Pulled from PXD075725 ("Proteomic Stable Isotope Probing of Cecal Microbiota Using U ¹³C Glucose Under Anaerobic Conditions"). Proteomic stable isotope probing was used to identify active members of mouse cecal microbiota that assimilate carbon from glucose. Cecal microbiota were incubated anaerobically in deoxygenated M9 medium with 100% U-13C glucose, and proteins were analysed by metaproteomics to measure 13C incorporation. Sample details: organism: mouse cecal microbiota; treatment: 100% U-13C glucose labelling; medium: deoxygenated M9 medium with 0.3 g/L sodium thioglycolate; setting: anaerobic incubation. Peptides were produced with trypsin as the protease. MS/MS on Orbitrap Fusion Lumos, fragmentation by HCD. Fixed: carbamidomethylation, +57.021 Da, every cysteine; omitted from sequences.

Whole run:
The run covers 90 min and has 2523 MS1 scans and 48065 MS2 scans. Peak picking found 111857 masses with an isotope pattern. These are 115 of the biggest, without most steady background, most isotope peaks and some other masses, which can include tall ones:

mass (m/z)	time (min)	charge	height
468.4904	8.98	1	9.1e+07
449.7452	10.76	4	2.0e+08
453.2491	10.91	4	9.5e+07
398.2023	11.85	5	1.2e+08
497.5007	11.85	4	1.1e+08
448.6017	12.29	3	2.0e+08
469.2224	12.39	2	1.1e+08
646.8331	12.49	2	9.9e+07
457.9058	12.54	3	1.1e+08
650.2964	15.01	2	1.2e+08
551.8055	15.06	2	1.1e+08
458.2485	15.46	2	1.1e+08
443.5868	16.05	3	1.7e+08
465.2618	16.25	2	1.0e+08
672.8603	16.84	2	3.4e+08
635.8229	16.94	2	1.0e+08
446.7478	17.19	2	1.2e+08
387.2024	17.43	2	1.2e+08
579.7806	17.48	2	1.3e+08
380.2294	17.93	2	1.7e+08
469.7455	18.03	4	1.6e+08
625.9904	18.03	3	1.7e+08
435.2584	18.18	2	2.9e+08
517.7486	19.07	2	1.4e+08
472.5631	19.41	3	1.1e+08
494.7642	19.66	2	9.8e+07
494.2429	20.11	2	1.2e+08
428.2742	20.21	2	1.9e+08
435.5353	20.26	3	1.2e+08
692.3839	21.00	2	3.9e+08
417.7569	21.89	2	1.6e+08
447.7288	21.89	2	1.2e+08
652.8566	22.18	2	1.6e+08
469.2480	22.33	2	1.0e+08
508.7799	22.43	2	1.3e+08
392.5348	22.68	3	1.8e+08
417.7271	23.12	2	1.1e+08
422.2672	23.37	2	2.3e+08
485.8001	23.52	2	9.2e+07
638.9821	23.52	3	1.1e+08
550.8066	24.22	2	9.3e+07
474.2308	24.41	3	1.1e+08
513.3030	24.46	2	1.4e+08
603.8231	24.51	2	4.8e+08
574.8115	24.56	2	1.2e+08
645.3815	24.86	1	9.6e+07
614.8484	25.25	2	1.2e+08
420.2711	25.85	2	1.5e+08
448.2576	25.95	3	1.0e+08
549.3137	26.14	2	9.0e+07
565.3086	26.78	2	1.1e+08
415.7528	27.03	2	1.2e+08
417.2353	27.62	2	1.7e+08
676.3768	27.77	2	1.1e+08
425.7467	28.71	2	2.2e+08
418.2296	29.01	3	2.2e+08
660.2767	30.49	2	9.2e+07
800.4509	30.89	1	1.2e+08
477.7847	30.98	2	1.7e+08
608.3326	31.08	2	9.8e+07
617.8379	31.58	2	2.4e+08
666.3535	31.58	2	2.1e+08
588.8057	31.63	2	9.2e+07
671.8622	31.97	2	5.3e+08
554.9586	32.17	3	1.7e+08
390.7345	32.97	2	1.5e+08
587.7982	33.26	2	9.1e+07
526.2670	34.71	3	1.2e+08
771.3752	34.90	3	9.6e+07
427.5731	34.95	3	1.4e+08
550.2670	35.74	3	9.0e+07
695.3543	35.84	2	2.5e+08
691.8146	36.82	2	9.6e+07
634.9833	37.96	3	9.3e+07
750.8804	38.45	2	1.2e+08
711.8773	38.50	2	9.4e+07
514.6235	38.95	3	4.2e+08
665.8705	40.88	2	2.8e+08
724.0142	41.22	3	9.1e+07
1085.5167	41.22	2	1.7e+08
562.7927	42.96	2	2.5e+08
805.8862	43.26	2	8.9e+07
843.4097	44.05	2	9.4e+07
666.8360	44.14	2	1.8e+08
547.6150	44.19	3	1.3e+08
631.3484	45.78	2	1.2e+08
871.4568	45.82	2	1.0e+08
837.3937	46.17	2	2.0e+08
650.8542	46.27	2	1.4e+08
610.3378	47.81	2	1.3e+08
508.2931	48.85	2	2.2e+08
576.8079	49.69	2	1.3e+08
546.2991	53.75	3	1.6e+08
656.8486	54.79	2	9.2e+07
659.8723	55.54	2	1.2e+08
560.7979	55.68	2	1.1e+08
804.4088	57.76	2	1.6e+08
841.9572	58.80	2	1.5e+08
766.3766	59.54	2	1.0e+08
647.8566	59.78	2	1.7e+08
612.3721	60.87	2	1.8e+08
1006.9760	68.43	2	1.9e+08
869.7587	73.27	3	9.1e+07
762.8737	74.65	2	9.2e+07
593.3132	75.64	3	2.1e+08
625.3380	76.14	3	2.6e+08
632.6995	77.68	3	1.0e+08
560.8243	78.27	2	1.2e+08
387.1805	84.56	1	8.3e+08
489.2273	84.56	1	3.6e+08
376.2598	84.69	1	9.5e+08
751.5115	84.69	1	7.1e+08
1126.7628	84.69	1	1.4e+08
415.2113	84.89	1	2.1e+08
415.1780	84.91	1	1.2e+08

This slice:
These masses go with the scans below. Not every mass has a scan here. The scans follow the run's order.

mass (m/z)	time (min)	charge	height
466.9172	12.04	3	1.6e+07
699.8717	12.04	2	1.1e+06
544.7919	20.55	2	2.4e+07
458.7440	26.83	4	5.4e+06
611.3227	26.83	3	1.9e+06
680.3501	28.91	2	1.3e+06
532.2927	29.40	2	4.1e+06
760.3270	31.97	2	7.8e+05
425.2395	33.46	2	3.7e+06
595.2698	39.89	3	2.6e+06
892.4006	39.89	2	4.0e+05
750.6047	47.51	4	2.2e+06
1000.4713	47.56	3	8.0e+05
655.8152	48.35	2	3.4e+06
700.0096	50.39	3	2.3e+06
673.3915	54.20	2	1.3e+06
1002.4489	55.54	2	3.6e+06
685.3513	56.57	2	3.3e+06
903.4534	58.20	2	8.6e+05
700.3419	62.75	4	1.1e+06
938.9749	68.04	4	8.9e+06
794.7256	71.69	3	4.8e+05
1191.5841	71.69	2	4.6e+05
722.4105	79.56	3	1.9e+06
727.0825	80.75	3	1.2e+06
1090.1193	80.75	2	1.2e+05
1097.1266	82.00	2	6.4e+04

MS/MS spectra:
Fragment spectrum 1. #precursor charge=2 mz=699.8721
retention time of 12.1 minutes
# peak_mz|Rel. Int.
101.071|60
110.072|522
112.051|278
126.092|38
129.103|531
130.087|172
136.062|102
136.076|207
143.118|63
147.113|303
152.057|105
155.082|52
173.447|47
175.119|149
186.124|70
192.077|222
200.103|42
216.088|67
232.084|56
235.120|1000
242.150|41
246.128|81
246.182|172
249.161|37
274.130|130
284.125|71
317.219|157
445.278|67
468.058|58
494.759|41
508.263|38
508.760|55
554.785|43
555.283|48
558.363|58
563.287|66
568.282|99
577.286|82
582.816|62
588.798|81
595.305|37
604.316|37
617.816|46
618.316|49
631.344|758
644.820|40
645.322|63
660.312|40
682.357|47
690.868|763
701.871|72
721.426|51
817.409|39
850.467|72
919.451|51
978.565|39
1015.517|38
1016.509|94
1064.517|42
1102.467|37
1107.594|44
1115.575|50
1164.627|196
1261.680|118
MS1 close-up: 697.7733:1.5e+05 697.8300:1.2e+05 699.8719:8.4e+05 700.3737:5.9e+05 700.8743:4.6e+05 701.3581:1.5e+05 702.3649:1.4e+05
Peptide call: HPGEKEYLQAVK
Assignment confidence: 0.99
Labelled peaks: 101.071 [imm. Q] | 110.072 [imm. H] | 129.103 [y1-H2O] | 130.087 [y1-NH3] | 136.076 [imm. Y] | 147.113 [y1] | 155.082 [internal PG] | 200.103 [internal QA] | 235.120 [b2] | 242.150 [internal LQ] | 246.182 [y2] | 274.130 [b3-H2O] | 284.125 [internal PGE] | 317.219 [y3] | 445.278 [y4] | 558.363 [y5] | 568.282 [b10-H2O^2] | 577.286 [b10^2] | 582.816 [y10^2] | 617.816 [b11-H2O^2] | 618.316 [b11-H2O^2+i] | 631.344 [y11^2] | 660.312 [b6-H2O] | 690.868 [precursor-H2O^2] | 721.426 [y6] | 850.467 [y7] | 978.565 [y8] | 1064.517 [b9-H2O] | 1164.627 [y10] | 1261.680 [y11]

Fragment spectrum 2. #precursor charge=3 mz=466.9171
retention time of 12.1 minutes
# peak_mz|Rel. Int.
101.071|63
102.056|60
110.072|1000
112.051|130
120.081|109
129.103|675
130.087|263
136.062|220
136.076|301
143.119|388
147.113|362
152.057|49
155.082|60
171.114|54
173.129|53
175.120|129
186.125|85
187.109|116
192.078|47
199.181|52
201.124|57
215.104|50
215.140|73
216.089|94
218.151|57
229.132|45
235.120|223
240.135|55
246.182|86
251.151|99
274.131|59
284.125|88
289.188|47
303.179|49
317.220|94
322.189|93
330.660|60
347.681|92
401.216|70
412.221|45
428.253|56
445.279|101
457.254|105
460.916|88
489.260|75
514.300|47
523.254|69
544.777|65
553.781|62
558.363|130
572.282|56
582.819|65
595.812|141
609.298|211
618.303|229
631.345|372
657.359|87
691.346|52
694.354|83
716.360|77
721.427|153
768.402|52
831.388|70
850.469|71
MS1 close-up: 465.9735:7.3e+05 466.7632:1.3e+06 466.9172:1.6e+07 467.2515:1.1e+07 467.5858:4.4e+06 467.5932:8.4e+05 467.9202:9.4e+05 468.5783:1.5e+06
Same neutral mass as scan 1, in a different charge state and at about the same time. The peaks in common include scan 1's y2, y3, y4, y5, y6, y7, y10^2 and y11^2.
Peptide call: HPGEKEYLQAVK
Assignment confidence: 0.99
Labelled peaks: 101.071 [imm. Q] | 102.056 [imm. E] | 110.072 [imm. H] | 129.103 [y1-H2O] | 130.087 [y1-NH3] | 136.076 [imm. Y] | 143.119 [internal AV-CO] | 147.113 [y1] | 155.082 [internal PG] | 171.114 [internal AV] | 235.120 [b2] | 246.182 [y2] | 274.131 [b3-H2O] | 284.125 [internal PGE] | 317.220 [y3] | 330.660 [b6-H2O^2] | 412.221 [internal PGEK] | 428.253 [y4-NH3] | 445.279 [y4] | 460.916 [precursor-H2O^3] | 558.363 [y5] | 582.819 [y10^2] | 618.303 [b11-NH3^2] | 631.345 [y11^2] | 721.427 [y6] | 850.469 [y7]

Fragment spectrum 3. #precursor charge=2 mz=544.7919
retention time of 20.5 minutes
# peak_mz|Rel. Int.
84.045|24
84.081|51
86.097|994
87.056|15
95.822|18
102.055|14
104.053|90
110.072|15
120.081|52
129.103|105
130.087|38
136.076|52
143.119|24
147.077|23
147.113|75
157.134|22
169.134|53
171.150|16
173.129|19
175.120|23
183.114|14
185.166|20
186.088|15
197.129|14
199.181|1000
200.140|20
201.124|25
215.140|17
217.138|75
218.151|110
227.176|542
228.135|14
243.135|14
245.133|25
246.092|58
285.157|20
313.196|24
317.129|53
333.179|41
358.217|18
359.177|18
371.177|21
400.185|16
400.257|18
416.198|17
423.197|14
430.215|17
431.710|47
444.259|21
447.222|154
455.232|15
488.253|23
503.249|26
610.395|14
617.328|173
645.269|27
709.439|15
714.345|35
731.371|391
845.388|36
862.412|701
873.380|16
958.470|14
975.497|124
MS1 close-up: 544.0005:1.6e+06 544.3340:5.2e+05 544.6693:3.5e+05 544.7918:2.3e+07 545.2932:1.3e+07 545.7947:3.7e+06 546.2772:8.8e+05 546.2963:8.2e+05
Peptide call: ILMNAVNDAK
Assignment confidence: 0.99
Labelled peaks: 84.081 [imm. K-NH3] | 86.097 [imm. L/I] | 87.056 [imm. N] | 104.053 [imm. M] | 129.103 [y1-H2O] | 130.087 [y1-NH3] | 147.113 [y1] | 186.088 [internal NA] | 199.181 [a2] | 200.140 [y2-H2O] | 201.124 [y2-NH3] | 217.138 [internal LM-CO] | 218.151 [y2] | 227.176 [b2] | 245.133 [internal LM] | 246.092 [internal MN] | 285.157 [internal NAV] | 317.129 [internal MNA] | 333.179 [y3] | 358.217 [b3] | 359.177 [internal LMN] | 400.185 [internal AVND] | 416.198 [internal MNAV] | 423.197 [y8-NH3^2] | 430.215 [internal LMNA] | 431.710 [y8^2] | 447.222 [y4] | 455.232 [b4-NH3] | 488.253 [y9^2] | 617.328 [y6] | 714.345 [y7-NH3] | 731.371 [y7] | 845.388 [y8-NH3] | 862.412 [y8] | 958.470 [y9-NH3] | 975.497 [y9]

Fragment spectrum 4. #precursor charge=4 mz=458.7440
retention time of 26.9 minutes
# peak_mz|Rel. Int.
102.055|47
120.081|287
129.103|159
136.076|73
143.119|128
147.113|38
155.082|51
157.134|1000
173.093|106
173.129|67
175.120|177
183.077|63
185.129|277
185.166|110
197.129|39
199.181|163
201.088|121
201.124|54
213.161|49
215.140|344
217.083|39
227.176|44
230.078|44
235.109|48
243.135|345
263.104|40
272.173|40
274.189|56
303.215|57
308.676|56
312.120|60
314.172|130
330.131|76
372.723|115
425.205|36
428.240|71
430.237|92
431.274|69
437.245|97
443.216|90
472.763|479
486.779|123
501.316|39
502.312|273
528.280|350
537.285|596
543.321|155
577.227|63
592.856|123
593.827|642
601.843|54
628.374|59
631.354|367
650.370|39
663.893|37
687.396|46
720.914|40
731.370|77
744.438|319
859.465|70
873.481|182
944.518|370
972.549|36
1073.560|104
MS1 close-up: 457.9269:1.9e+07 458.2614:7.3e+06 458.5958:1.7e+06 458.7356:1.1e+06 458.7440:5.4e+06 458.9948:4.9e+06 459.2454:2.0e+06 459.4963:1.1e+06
Peptide call: FDENAAVIIKDDKTPR
Assignment confidence: 0.99
Labelled peaks: 102.055 [imm. E] | 120.081 [imm. F] | 175.120 [y1] | 235.109 [a2] | 263.104 [b2] | 272.173 [y2] | 308.676 [y5^2] | 430.237 [y7^2] | 486.779 [y8^2] | 501.316 [y4] | 543.321 [y9^2] | 577.227 [b5] | 592.856 [y10^2] | 628.374 [y11^2] | 663.893 [y12^2] | 720.914 [y13^2] | 731.370 [y6] | 859.465 [y7] | 972.549 [y8]
Likely also present: ALIEAELEAQKR (3+), giving 185.129 [b2] | 303.215 [y2] | 431.274 [y3] | 502.312 [y4] | 631.354 [y5] | 744.438 [y6] | 873.481 [y7] | 944.518 [y8] | 1073.560 [y9]

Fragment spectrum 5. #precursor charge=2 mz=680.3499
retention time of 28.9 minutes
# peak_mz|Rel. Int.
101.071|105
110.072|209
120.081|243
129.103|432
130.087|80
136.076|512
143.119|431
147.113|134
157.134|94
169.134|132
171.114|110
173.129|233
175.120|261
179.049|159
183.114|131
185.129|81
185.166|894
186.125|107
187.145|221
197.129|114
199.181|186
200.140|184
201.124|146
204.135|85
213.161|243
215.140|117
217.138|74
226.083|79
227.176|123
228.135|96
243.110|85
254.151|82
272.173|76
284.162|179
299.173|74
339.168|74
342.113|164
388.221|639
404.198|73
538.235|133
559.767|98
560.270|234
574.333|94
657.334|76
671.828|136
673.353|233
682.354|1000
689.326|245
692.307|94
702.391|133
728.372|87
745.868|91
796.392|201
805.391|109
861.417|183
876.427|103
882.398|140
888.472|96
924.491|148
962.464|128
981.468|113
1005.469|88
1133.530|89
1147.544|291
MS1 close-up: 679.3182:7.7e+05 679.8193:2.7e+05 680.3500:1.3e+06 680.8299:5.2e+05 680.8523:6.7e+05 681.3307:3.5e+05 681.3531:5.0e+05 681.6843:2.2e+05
Peptide call: LVGGATGMIGDPSGK
Assignment confidence: 0.99
Labelled peaks: 129.103 [y1-H2O] | 130.087 [y1-NH3] | 147.113 [y1] | 185.166 [a2] | 186.125 [y2-H2O] | 204.135 [y2] | 213.161 [b2] | 388.221 [y4] | 560.270 [y6] | 673.353 [y7] | 861.417 [y9] | 962.464 [y10] | 1147.544 [y13]

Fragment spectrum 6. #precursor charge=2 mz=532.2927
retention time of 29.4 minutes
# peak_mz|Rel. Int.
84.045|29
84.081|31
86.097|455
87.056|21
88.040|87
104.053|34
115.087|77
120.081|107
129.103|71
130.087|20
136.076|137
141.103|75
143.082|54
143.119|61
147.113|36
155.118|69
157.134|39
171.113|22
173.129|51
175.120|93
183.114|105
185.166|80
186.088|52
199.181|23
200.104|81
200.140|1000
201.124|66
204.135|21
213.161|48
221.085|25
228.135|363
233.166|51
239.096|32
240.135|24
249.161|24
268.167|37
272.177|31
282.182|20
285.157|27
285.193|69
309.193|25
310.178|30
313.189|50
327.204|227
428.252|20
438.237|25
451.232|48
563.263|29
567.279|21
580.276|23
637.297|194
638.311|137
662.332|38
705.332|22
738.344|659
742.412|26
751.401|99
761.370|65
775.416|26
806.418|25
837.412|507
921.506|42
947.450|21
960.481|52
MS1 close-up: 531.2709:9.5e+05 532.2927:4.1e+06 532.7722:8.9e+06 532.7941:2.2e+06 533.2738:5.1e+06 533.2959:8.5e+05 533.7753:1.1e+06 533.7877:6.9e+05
Peptide call: AAGLIAEYAGK
Assignment confidence: 0.99
Labelled peaks: 84.045 [imm. E-H2O] | 84.081 [imm. K-NH3] | 86.097 [imm. L/I] | 115.087 [a2] | 129.103 [y1-H2O] | 130.087 [y1-NH3] | 136.076 [imm. Y] | 143.082 [b2] | 147.113 [y1] | 200.104 [b3] | 204.135 [y2] | 285.193 [a4] | 313.189 [b4] | 438.237 [y4] | 567.279 [y5] | 638.311 [y6] | 751.401 [y7] | 921.506 [y9]

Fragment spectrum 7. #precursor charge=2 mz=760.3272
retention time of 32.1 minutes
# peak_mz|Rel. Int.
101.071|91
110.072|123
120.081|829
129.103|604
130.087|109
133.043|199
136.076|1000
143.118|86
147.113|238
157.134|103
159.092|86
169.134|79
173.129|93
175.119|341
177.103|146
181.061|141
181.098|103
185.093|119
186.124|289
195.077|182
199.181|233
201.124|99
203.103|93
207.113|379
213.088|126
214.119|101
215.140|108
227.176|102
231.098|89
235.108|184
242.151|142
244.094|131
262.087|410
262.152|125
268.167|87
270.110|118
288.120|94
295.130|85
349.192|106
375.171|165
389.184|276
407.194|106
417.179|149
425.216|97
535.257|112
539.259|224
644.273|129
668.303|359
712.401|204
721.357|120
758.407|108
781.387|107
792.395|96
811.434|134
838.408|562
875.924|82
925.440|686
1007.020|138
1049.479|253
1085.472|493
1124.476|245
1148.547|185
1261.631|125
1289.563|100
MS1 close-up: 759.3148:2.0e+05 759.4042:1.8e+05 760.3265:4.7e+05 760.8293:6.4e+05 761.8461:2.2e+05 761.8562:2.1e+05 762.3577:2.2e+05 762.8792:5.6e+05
Peptide call: ETGFCSGIENYSR
Assignment confidence: 0.99
Labelled peaks: 120.081 [imm. F] | 133.043 [imm. C(cam)] | 136.076 [imm. Y] | 175.119 [y1] | 203.103 [a2] | 213.088 [b2-H2O] | 231.098 [b2] | 244.094 [internal EN] | 262.152 [y2] | 270.110 [b3-H2O] | 288.120 [b3] | 417.179 [b4-H2O] | 425.216 [y3] | 539.259 [y4] | 668.303 [y5] | 781.387 [y6] | 838.408 [y7] | 925.440 [y8] | 1085.472 [y9] | 1289.563 [y11]

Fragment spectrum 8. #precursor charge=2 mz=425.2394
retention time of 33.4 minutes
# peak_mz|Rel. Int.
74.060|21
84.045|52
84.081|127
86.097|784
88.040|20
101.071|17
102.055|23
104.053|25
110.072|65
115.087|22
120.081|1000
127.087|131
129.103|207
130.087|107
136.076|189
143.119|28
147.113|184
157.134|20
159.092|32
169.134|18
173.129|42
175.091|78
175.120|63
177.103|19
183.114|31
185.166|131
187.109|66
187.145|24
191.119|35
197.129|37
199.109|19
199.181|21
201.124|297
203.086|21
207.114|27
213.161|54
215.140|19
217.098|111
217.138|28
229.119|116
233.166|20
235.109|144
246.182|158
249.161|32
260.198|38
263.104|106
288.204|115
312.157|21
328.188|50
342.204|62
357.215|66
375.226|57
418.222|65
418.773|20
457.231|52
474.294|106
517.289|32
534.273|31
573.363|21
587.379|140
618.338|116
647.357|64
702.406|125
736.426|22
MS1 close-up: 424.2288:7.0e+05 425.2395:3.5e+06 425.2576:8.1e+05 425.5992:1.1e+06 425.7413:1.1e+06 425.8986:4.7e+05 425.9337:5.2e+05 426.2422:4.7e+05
Peptide call: FDIVEVK
Assignment confidence: 0.99
Labelled peaks: 84.045 [imm. E-H2O] | 84.081 [imm. K-NH3] | 86.097 [imm. L/I] | 88.040 [imm. D] | 102.055 [imm. E] | 120.081 [imm. F] | 129.103 [y1-H2O] | 130.087 [y1-NH3] | 147.113 [y1] | 185.166 [internal IV-CO] | 201.124 [internal DI-CO] | 213.161 [internal IV] | 229.119 [internal DI] | 235.109 [a2] | 246.182 [y2] | 263.104 [b2] | 328.188 [internal DIV] | 342.204 [internal IVE] | 357.215 [y3-H2O] | 375.226 [y3] | 457.231 [internal DIVE] | 474.294 [y4] | 587.379 [y5] | 702.406 [y6]

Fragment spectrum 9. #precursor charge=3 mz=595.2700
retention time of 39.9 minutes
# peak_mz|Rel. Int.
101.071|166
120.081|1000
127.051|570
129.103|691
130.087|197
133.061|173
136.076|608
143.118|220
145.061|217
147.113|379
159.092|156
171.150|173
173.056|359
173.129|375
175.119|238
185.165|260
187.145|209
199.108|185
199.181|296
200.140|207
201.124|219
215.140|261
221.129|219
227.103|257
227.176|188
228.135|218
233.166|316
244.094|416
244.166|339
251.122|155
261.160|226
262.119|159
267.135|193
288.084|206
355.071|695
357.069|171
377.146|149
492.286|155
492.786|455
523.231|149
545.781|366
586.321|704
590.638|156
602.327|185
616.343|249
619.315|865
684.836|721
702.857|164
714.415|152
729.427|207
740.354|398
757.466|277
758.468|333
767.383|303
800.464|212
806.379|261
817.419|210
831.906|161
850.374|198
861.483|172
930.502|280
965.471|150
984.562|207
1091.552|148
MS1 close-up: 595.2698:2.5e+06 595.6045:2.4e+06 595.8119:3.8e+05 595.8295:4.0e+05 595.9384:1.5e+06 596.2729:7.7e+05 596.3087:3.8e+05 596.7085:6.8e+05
Peptide call: GDDQMFNDFKPNVEK
Assignment confidence: 0.99
Labelled peaks: 101.071 [imm. Q] | 120.081 [imm. F] | 129.103 [y1-H2O] | 130.087 [y1-NH3] | 145.061 [a2] | 147.113 [y1] | 173.056 [b2] | 288.084 [b3] | 377.146 [internal FND] | 545.781 [y9^2] | 586.321 [y5] | 619.315 [y10^2] | 684.836 [y11^2] | 714.415 [y6] | 740.354 [y12-NH3^2] | 806.379 [y13^2] | 861.483 [y7]

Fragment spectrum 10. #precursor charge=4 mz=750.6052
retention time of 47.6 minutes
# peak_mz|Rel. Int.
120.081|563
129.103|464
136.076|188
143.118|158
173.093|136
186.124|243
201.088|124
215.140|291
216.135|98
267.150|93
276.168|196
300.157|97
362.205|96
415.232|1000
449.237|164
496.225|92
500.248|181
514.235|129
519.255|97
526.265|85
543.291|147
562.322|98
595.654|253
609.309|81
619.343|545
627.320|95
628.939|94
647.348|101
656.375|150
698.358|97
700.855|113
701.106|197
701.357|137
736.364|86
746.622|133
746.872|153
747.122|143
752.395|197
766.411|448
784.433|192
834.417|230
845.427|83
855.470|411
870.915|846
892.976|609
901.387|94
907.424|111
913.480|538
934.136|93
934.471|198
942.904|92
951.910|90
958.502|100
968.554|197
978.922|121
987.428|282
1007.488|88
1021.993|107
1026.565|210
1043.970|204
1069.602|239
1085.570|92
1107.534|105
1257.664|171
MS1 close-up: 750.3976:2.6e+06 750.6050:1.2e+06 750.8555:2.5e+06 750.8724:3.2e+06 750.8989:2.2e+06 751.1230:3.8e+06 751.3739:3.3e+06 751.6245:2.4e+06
Peptide call: GIASMHCSANTDKQGENTAIFFGLSGTGK
Assignment confidence: 0.90
Labelled peaks: 120.081 [imm. F] | 129.103 [y1-H2O] | 143.118 [a2] | 173.093 [y4-NH3^2] | 186.124 [y2-H2O] | 362.205 [y4] | 449.237 [y5] | 562.322 [y6] | 619.343 [y7] | 766.411 [y8] | 901.387 [b17^2] | 913.480 [y9] | 942.904 [b18-H2O^2] | 951.910 [b18^2] | 978.922 [b19-NH3^2] | 987.428 [b19^2] | 1026.565 [y10] | 1043.970 [b20^2]

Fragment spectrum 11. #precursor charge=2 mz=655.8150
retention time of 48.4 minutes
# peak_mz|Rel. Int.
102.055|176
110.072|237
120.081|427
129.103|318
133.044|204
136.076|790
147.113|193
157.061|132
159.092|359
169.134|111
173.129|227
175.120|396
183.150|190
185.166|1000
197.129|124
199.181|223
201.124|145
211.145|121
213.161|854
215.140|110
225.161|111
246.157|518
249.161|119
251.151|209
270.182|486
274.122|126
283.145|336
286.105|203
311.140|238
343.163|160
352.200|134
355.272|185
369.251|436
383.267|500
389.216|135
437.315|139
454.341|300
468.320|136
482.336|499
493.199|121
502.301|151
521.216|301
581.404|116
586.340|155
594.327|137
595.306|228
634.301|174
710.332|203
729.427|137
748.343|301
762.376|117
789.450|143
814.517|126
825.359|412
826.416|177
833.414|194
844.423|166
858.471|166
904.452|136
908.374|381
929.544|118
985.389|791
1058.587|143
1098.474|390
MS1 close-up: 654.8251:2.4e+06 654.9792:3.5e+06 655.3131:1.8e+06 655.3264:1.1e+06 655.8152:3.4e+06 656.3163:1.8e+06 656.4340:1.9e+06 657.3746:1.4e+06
Peptide call: VLICDDAAFMR
Assignment confidence: 0.99
Labelled peaks: 120.081 [imm. F] | 133.044 [imm. C(cam)] | 175.120 [y1] | 185.166 [a2] | 213.161 [b2] | 493.199 [y8^2] | 595.306 [y5] | 710.332 [y6] | 825.359 [y7] | 985.389 [y8] | 1098.474 [y9]

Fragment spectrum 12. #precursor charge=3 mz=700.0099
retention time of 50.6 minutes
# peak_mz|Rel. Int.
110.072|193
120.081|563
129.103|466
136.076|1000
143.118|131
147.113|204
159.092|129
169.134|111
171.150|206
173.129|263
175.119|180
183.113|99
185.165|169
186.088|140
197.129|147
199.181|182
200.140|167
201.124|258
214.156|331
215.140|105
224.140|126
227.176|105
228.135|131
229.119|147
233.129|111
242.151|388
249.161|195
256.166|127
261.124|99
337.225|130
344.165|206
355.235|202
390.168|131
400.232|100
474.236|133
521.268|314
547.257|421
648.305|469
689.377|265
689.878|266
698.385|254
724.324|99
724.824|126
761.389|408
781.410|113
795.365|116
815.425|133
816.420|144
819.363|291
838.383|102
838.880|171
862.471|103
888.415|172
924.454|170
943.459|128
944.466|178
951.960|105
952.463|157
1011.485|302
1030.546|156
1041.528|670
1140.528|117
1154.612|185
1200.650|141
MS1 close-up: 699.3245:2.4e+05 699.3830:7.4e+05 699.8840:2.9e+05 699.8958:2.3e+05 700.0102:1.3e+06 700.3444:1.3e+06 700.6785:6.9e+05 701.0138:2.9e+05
Peptide call: LDNKNLPYESYITPMGDK
Assignment confidence: 0.99
Labelled peaks: 129.103 [y1-H2O] | 136.076 [imm. Y] | 147.113 [y1] | 201.124 [a2] | 229.119 [b2] | 390.168 [internal PYE] | 547.257 [y5] | 648.305 [y6] | 698.385 [b6] | 761.389 [y7] | 924.454 [y8] | 1011.485 [y9] | 1140.528 [y10]

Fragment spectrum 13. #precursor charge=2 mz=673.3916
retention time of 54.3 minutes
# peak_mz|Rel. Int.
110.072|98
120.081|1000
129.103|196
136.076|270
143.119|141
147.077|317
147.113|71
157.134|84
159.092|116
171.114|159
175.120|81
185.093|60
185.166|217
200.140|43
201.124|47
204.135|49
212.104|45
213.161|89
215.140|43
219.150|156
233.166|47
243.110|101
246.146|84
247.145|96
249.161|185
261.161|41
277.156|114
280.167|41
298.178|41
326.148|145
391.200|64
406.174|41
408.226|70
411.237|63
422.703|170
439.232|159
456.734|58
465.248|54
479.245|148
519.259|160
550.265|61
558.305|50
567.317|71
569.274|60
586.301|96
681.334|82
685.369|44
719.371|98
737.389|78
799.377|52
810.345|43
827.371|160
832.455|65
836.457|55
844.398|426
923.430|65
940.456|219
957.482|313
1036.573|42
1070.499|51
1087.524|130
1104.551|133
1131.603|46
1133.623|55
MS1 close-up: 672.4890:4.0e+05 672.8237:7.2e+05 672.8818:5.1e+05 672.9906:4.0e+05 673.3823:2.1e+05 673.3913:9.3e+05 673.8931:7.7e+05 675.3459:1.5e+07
Peptide call: VIPSLVTASMISK
Assignment confidence: 0.90
Labelled peaks: 129.103 [y1-H2O] | 147.113 [y1] | 185.166 [a2] | 213.161 [b2] | 567.317 [y11^2] | 719.371 [y7-H2O] | 737.389 [y7] | 836.457 [y8] | 1036.573 [y10] | 1133.623 [y11]

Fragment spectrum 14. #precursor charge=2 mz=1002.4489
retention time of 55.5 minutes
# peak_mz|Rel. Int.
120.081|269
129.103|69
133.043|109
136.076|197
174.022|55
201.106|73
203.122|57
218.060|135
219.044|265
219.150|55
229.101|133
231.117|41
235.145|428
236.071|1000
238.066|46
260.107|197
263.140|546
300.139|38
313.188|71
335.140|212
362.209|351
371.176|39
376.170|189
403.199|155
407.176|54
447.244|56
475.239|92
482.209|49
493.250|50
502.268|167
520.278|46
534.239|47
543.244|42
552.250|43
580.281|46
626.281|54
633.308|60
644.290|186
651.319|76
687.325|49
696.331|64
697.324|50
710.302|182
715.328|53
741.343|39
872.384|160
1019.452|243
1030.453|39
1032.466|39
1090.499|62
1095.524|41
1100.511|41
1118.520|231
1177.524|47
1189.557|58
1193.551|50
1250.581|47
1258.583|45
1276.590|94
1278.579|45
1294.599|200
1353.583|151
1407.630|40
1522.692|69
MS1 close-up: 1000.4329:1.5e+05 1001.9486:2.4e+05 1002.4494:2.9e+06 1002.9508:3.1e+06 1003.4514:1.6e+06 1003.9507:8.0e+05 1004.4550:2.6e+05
Peptide call: YVVMSAPSKDDTPMFVCG
Assignment confidence: 0.99
Labelled peaks: 120.081 [imm. F] | 133.043 [imm. C(cam)] | 136.076 [imm. Y] | 201.106 [internal PM-CO] | 203.122 [internal VM-CO] | 218.060 [y2-H2O] | 229.101 [internal PM] | 231.117 [internal VM] | 235.145 [a2] | 236.071 [y2] | 260.107 [internal VC] | 263.140 [b2] | 313.188 [internal PSK] | 335.140 [y3] | 362.209 [b3] | 376.170 [internal PMF] | 407.176 [internal FVC] | 475.239 [b4-H2O] | 482.209 [y4] | 493.250 [b4] | 543.244 [internal PSKDD] | 580.281 [b5] | 633.308 [b6-H2O] | 644.290 [internal PSKDDT] | 651.319 [b6] | 687.325 [b13-H2O^2] | 696.331 [b13^2] | 710.302 [y6] | 1193.551 [b11] | 1276.590 [b12-H2O] | 1294.599 [b12] | 1353.583 [y12] | 1522.692 [b14]

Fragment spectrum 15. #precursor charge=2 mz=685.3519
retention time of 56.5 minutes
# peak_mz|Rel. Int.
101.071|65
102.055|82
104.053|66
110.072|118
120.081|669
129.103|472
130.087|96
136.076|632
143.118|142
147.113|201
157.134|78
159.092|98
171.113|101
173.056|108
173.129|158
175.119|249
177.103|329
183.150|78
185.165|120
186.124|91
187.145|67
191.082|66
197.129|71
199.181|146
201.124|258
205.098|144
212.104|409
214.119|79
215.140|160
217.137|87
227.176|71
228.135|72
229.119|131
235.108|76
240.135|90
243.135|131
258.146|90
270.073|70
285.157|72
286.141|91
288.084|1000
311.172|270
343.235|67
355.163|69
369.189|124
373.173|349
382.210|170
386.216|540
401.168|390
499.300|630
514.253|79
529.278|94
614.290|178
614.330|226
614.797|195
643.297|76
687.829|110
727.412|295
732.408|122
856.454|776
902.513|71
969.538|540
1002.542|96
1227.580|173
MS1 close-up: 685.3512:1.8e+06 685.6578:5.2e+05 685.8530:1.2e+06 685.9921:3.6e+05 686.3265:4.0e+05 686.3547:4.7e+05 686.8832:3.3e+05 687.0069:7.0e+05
Peptide call: DGDIIEIDIPNR
Assignment confidence: 0.99
Labelled peaks: 102.055 [imm. E] | 173.056 [b2] | 175.119 [y1] | 270.073 [b3-H2O] | 286.141 [internal GDI] | 288.084 [b3] | 369.189 [y3-NH3] | 373.173 [a4] | 386.216 [y3] | 401.168 [b4] | 499.300 [y4] | 514.253 [b5] | 614.330 [y5] | 643.297 [b6] | 727.412 [y6] | 856.454 [y7] | 969.538 [y8]

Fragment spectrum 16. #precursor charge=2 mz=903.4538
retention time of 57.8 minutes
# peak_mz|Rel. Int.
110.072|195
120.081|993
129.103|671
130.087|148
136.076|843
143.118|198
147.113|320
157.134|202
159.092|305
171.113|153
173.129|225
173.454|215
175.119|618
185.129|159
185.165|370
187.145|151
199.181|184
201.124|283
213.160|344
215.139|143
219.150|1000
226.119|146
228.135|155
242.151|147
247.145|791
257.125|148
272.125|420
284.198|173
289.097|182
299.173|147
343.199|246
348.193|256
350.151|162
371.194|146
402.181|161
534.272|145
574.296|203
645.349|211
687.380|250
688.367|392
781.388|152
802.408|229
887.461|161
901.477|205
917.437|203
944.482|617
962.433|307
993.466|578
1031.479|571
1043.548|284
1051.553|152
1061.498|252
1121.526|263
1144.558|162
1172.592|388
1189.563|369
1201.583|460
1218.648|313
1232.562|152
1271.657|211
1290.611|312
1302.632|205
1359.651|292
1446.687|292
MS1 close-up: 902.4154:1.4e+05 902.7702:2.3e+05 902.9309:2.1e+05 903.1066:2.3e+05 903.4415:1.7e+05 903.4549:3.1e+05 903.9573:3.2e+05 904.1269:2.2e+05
Peptide call: FVLSGTGLNDDLNGVER
Assignment confidence: 0.99
Labelled peaks: 120.081 [imm. F] | 175.119 [y1] | 219.150 [a2] | 247.145 [b2] | 574.296 [y5] | 687.380 [y6] | 802.408 [y7] | 917.437 [y8] | 1031.479 [y9] | 1144.558 [y10] | 1201.583 [y11] | 1302.632 [y12] | 1359.651 [y13] | 1446.687 [y14]

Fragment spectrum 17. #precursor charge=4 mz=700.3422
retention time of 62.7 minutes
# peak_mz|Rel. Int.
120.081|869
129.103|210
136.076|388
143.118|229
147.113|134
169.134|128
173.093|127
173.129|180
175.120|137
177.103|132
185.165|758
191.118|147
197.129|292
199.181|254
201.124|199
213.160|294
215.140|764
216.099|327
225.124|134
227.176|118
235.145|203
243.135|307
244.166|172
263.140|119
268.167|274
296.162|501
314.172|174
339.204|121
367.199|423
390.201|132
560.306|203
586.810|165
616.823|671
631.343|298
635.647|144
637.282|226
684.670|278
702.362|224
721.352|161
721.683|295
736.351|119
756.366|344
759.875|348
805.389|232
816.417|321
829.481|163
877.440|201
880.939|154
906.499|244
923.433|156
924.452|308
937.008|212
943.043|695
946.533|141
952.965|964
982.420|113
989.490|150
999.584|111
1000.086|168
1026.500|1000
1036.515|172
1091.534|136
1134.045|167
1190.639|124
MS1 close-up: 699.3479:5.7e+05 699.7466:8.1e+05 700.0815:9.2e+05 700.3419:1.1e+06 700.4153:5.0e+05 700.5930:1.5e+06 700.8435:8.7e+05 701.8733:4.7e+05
Peptide call: ELAAFSQFGSELDAD(+14.02)TKEKLDQGER
Assignment confidence: 0.25
Close rivals: ELAAFSQFGSELDADTKEKLD(+14.02)QGER, 0.25; ELAAFSQFGSELDADTKE(+14.02)KLDQGER, 0.15; ELAAFSQFGSELDADTKEKLDQGE(+14.02)R, 0.15; none of these, 0.20
Too few site-determining ions to place the modification firmly.
Labelled peaks (first sequence): 120.081 [imm. F] | 175.120 [y1] | 215.140 [a2] | 216.099 [internal SQ] | 225.124 [b2-H2O] | 243.135 [b2] | 296.162 [b3-H2O] | 314.172 [b3] | 367.199 [b4-H2O] | 635.647 [y17^3] | 684.670 [y18^3] | 702.362 [y12^2] | 756.366 [y20^3] | 759.875 [y13^2] | 805.389 [y21^3] | 816.417 [y14^2] | 880.939 [y15^2] | 924.452 [y16^2] | 952.965 [y17^2] | 1026.500 [y18^2] | 1134.045 [y20^2]

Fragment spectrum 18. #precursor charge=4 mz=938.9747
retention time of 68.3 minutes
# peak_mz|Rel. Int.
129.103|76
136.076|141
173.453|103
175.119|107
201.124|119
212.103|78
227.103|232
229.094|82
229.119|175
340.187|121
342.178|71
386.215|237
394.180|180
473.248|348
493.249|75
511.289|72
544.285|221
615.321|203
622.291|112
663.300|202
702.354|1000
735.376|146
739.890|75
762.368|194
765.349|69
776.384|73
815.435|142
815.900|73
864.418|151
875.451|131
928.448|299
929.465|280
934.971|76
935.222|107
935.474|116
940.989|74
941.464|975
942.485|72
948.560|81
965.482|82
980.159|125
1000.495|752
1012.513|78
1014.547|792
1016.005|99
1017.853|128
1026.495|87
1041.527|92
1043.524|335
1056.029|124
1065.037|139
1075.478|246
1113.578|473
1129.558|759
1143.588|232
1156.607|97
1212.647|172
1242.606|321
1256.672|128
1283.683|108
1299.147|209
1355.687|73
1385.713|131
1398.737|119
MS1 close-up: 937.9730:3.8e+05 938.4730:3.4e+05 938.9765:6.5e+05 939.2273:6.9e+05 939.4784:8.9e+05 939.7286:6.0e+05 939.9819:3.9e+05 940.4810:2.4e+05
Peptide call: VETVDFRPVVQEGHYTATVEPELINNISAASPNR
Assignment confidence: 0.90
Labelled peaks: 136.076 [imm. Y] | 175.119 [y1] | 201.124 [a2] | 212.103 [internal PN] | 227.103 [internal EP] | 229.094 [internal NN] | 229.119 [b2] | 340.187 [internal PEL] | 342.178 [internal INN] | 386.215 [y3] | 473.248 [y4] | 544.285 [y5] | 615.321 [y6] | 702.354 [y7] | 739.890 [y14-NH3^2] | 815.435 [y8] | 980.159 [b26^3] | 1017.853 [b27^3] | 1026.495 [y10-NH3] | 1043.524 [y10] | 1056.029 [b19-H2O^2] | 1065.037 [b19^2] | 1129.558 [b20^2] | 1156.607 [y11] | 1242.606 [b22^2] | 1299.147 [b23^2] | 1355.687 [b24^2] | 1398.737 [y13]

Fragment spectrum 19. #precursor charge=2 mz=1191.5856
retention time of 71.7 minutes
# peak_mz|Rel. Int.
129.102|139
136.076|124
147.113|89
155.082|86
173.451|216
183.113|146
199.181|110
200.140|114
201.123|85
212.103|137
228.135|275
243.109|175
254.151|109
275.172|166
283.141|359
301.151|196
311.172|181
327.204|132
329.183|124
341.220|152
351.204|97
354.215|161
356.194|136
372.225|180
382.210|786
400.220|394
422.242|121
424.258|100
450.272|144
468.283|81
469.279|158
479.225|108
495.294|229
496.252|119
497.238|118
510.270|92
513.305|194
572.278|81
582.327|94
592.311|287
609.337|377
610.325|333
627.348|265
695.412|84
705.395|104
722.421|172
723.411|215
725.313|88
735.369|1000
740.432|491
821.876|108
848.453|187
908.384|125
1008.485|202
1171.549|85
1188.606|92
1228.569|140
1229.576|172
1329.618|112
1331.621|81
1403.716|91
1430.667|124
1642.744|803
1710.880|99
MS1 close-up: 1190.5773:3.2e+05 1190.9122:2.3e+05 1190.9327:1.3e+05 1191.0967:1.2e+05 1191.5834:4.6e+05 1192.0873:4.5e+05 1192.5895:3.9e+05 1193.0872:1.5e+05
Peptide call: AGATVINIPDTTGYCLPSEFGAK
Assignment confidence: 0.99
Labelled peaks: 129.102 [y1-H2O] | 136.076 [imm. Y] | 147.113 [y1] | 200.140 [y2-H2O] | 201.123 [y2-NH3] | 228.135 [internal IN] | 275.172 [y3] | 283.141 [b4-H2O] | 301.151 [b4] | 327.204 [internal VIN] | 329.183 [internal GATV] | 341.220 [internal INI] | 372.225 [a5] | 382.210 [b5-H2O] | 400.220 [b5] | 422.242 [y4] | 495.294 [b6-H2O] | 513.305 [b6] | 609.337 [b7-H2O] | 610.325 [b7-NH3] | 627.348 [b7] | 722.421 [b8-H2O] | 723.411 [b8-NH3] | 735.369 [y7] | 740.432 [b8] | 821.876 [y15^2] | 848.453 [y8] | 1008.485 [y9] | 1171.549 [y10] | 1228.569 [y11] | 1229.576 [y11+i] | 1329.618 [y12] | 1430.667 [y13] | 1642.744 [y15]

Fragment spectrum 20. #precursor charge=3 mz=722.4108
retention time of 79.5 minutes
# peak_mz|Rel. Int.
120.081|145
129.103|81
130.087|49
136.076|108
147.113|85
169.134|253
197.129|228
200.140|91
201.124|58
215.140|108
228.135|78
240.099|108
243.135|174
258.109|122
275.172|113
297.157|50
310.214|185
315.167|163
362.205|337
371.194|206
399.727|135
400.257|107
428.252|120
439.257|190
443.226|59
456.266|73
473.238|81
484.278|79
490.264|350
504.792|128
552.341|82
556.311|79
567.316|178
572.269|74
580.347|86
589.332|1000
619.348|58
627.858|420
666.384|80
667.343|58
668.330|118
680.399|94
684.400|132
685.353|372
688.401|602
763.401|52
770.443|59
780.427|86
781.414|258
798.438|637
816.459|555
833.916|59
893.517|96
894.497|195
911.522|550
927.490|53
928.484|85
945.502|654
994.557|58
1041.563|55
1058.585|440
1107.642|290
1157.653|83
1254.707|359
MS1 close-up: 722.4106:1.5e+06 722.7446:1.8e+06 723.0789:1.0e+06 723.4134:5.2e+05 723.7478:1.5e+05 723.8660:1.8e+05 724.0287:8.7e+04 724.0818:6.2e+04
Peptide call: ISNIQEILPVLEQVVQSGAK
Assignment confidence: 0.75
Close rivals: none of these, 0.25
Labelled peaks: 129.103 [y1-H2O] | 130.087 [y1-NH3] | 147.113 [y1] | 169.134 [internal PV-CO] | 197.129 [internal PV] | 200.140 [y2-H2O] | 201.124 [b2] | 215.140 [internal EI-CO] | 228.135 [internal NI] | 240.099 [internal QE-H2O] | 243.135 [internal EI] | 258.109 [internal QE] | 275.172 [y3] | 297.157 [b3-H2O] | 310.214 [internal LPV] | 315.167 [b3] | 362.205 [y4] | 371.194 [internal IQE] | 399.727 [y8-H2O^2] | 400.257 [a4] | 428.252 [b4] | 439.257 [internal PVLE] | 443.226 [internal SNIQ] | 473.238 [y5-NH3] | 484.278 [internal IQEI] | 490.264 [y5] | 556.311 [b5] | 567.316 [internal PVLEQ] | 589.332 [y6] | 619.348 [y12-NH3^2] | 627.858 [y12^2] | 666.384 [internal PVLEQV] | 667.343 [b6-H2O] | 668.330 [b6-NH3] | 684.400 [y13^2] | 685.353 [b6] | 688.401 [y7] | 770.443 [a7] | 780.427 [b7-H2O] | 781.414 [b7-NH3] | 798.438 [b7] | 816.459 [y8] | 893.517 [b8-H2O] | 894.497 [b8-NH3] | 911.522 [b8] | 927.490 [y9-H2O] | 928.484 [y9-NH3] | 945.502 [y9] | 1041.563 [y10-NH3] | 1058.585 [y10] | 1107.642 [b10] | 1157.653 [y11] | 1254.707 [y12]

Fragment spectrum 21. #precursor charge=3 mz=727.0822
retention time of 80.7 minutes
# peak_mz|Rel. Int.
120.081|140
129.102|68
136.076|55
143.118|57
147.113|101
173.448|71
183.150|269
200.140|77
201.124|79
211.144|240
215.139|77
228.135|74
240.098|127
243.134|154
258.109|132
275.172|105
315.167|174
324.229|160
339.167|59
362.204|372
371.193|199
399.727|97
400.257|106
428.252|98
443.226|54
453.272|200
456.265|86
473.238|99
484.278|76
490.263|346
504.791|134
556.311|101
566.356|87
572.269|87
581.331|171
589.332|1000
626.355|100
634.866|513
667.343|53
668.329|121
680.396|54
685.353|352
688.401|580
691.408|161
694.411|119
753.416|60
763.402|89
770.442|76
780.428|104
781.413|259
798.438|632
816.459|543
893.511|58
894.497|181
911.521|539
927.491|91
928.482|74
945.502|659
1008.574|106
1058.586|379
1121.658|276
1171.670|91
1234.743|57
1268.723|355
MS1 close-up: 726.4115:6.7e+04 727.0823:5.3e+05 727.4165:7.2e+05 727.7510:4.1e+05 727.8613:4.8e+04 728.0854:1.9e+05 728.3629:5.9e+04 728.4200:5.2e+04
Peptide call: ISNIQEILPVLEQIVQSGAK
Assignment confidence: 0.90
Close rivals: ISNIQEILPLVEQIVQSGAK, 0.10
The order of two neighbouring residues is in doubt.
Labelled peaks (first sequence): 129.102 [y1-H2O] | 147.113 [y1] | 183.150 [internal LP-CO] | 200.140 [y2-H2O] | 201.124 [b2] | 211.144 [internal LP] | 215.139 [internal EI-CO] | 228.135 [internal NI] | 240.098 [internal QE-H2O] | 243.134 [internal EI] | 258.109 [internal QE] | 275.172 [y3] | 315.167 [b3] | 324.229 [internal ILP] | 362.204 [y4] | 371.193 [internal IQE] | 400.257 [a4] | 428.252 [b4] | 443.226 [internal SNIQ] | 453.272 [internal EILP] | 473.238 [y5-NH3] | 484.278 [internal IQEI] | 490.263 [y5] | 556.311 [b5] | 589.332 [y6] | 626.355 [y12-NH3^2] | 634.866 [y12^2] | 667.343 [b6-H2O] | 668.329 [b6-NH3] | 680.396 [internal PVLEQI] | 685.353 [b6] | 691.408 [y13^2] | 770.442 [a7] | 780.428 [b7-H2O] | 781.413 [b7-NH3] | 798.438 [b7] | 893.511 [b8-H2O] | 894.497 [b8-NH3] | 911.521 [b8] | 1008.574 [b9] | 1171.670 [y11] | 1268.723 [y12]

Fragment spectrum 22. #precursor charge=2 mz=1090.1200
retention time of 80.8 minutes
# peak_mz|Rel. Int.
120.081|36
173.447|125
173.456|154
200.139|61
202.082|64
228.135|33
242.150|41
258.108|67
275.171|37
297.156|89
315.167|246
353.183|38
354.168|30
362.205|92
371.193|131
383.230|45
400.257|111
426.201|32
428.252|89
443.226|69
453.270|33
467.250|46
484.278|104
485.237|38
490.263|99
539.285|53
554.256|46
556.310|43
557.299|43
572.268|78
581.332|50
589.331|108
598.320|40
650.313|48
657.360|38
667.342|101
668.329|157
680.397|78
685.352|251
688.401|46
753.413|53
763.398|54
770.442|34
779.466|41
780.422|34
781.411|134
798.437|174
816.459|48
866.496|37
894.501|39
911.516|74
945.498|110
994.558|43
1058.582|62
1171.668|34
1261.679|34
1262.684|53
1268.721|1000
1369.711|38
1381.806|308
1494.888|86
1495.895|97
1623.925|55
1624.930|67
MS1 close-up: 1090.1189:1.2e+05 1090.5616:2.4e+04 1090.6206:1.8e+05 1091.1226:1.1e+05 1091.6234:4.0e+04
The same neutral mass as scan 21, in a different charge state and at about the same time. The peaks in common include that scan's b7, b8, y3, y4, y5, y6, y11 and y12.
Peptide call: ISNIQEILPVLEQIVQSGAK
Assignment confidence: 0.98
Labelled peaks: 200.139 [y2-H2O] | 202.082 [internal SN] | 228.135 [internal NI] | 242.150 [internal IQ] | 258.108 [internal QE] | 275.171 [y3] | 297.156 [b3-H2O] | 315.167 [b3] | 353.183 [internal IQE-H2O] | 362.205 [y4] | 371.193 [internal IQE] | 400.257 [a4] | 428.252 [b4] | 443.226 [internal SNIQ] | 453.270 [internal EILP] | 484.278 [internal IQEI] | 485.237 [internal NIQE] | 490.263 [y5] | 539.285 [b5-NH3] | 556.310 [b5] | 589.331 [y6] | 657.360 [a6] | 667.342 [b6-H2O] | 668.329 [b6-NH3] | 680.397 [internal PVLEQI] | 685.352 [b6] | 770.442 [a7] | 780.422 [b7-H2O] | 781.411 [b7-NH3] | 798.437 [b7] | 894.501 [b8-NH3] | 911.516 [b8] | 1171.668 [y11] | 1268.721 [y12] | 1381.806 [y13] | 1494.888 [y14] | 1495.895 [y14+i] | 1623.925 [y15] | 1624.930 [y15+i]

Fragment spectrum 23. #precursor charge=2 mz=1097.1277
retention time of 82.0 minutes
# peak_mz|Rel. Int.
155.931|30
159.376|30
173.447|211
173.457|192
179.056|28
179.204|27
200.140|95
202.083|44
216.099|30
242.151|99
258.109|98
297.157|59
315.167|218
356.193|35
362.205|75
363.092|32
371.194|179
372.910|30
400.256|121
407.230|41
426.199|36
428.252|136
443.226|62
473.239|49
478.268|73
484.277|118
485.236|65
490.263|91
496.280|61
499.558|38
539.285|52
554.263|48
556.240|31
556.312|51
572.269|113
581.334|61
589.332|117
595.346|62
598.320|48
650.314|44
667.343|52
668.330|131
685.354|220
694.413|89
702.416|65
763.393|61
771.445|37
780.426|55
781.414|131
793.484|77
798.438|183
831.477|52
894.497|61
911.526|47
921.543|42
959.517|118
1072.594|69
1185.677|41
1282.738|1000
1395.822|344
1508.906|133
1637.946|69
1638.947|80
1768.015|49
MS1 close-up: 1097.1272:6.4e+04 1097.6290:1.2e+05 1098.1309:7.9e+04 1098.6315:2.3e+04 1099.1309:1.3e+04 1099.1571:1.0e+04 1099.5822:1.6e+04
Peptide call: no peptide assigned

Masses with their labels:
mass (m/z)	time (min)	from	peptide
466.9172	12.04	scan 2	HPGEKEYLQAVK
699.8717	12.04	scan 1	HPGEKEYLQAVK
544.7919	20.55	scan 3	ILMNAVNDAK
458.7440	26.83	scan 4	FDENAAVIIKDDKTPR
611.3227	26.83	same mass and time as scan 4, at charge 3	FDENAAVIIKDDKTPR
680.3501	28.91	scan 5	LVGGATGMIGDPSGK
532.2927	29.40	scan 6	AAGLIAEYAGK
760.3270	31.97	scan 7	ETGFCSGIENYSR
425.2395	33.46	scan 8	FDIVEVK
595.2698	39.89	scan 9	GDDQMFNDFKPNVEK
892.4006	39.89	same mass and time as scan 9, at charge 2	GDDQMFNDFKPNVEK
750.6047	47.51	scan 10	GIASMHCSANTDKQGENTAIFFGLSGTGK
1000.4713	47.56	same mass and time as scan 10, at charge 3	GIASMHCSANTDKQGENTAIFFGLSGTGK
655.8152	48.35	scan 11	VLICDDAAFMR
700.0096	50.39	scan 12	LDNKNLPYESYITPMGDK
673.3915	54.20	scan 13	VIPSLVTASMISK
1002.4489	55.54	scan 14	YVVMSAPSKDDTPMFVCG
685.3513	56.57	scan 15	DGDIIEIDIPNR
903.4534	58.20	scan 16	FVLSGTGLNDDLNGVER
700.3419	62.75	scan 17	ELAAFSQFGSELDAD(+14.02)TKEKLDQGER (only a guess)
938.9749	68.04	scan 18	VETVDFRPVVQEGHYTATVEPELINNISAASPNR
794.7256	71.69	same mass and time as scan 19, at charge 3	AGATVINIPDTTGYCLPSEFGAK
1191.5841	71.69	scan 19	AGATVINIPDTTGYCLPSEFGAK
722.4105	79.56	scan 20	ISNIQEILPVLEQVVQSGAK (uncertain)
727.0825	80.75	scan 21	ISNIQEILPVLEQIVQSGAK
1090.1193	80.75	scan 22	ISNIQEILPVLEQIVQSGAK
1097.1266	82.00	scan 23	no label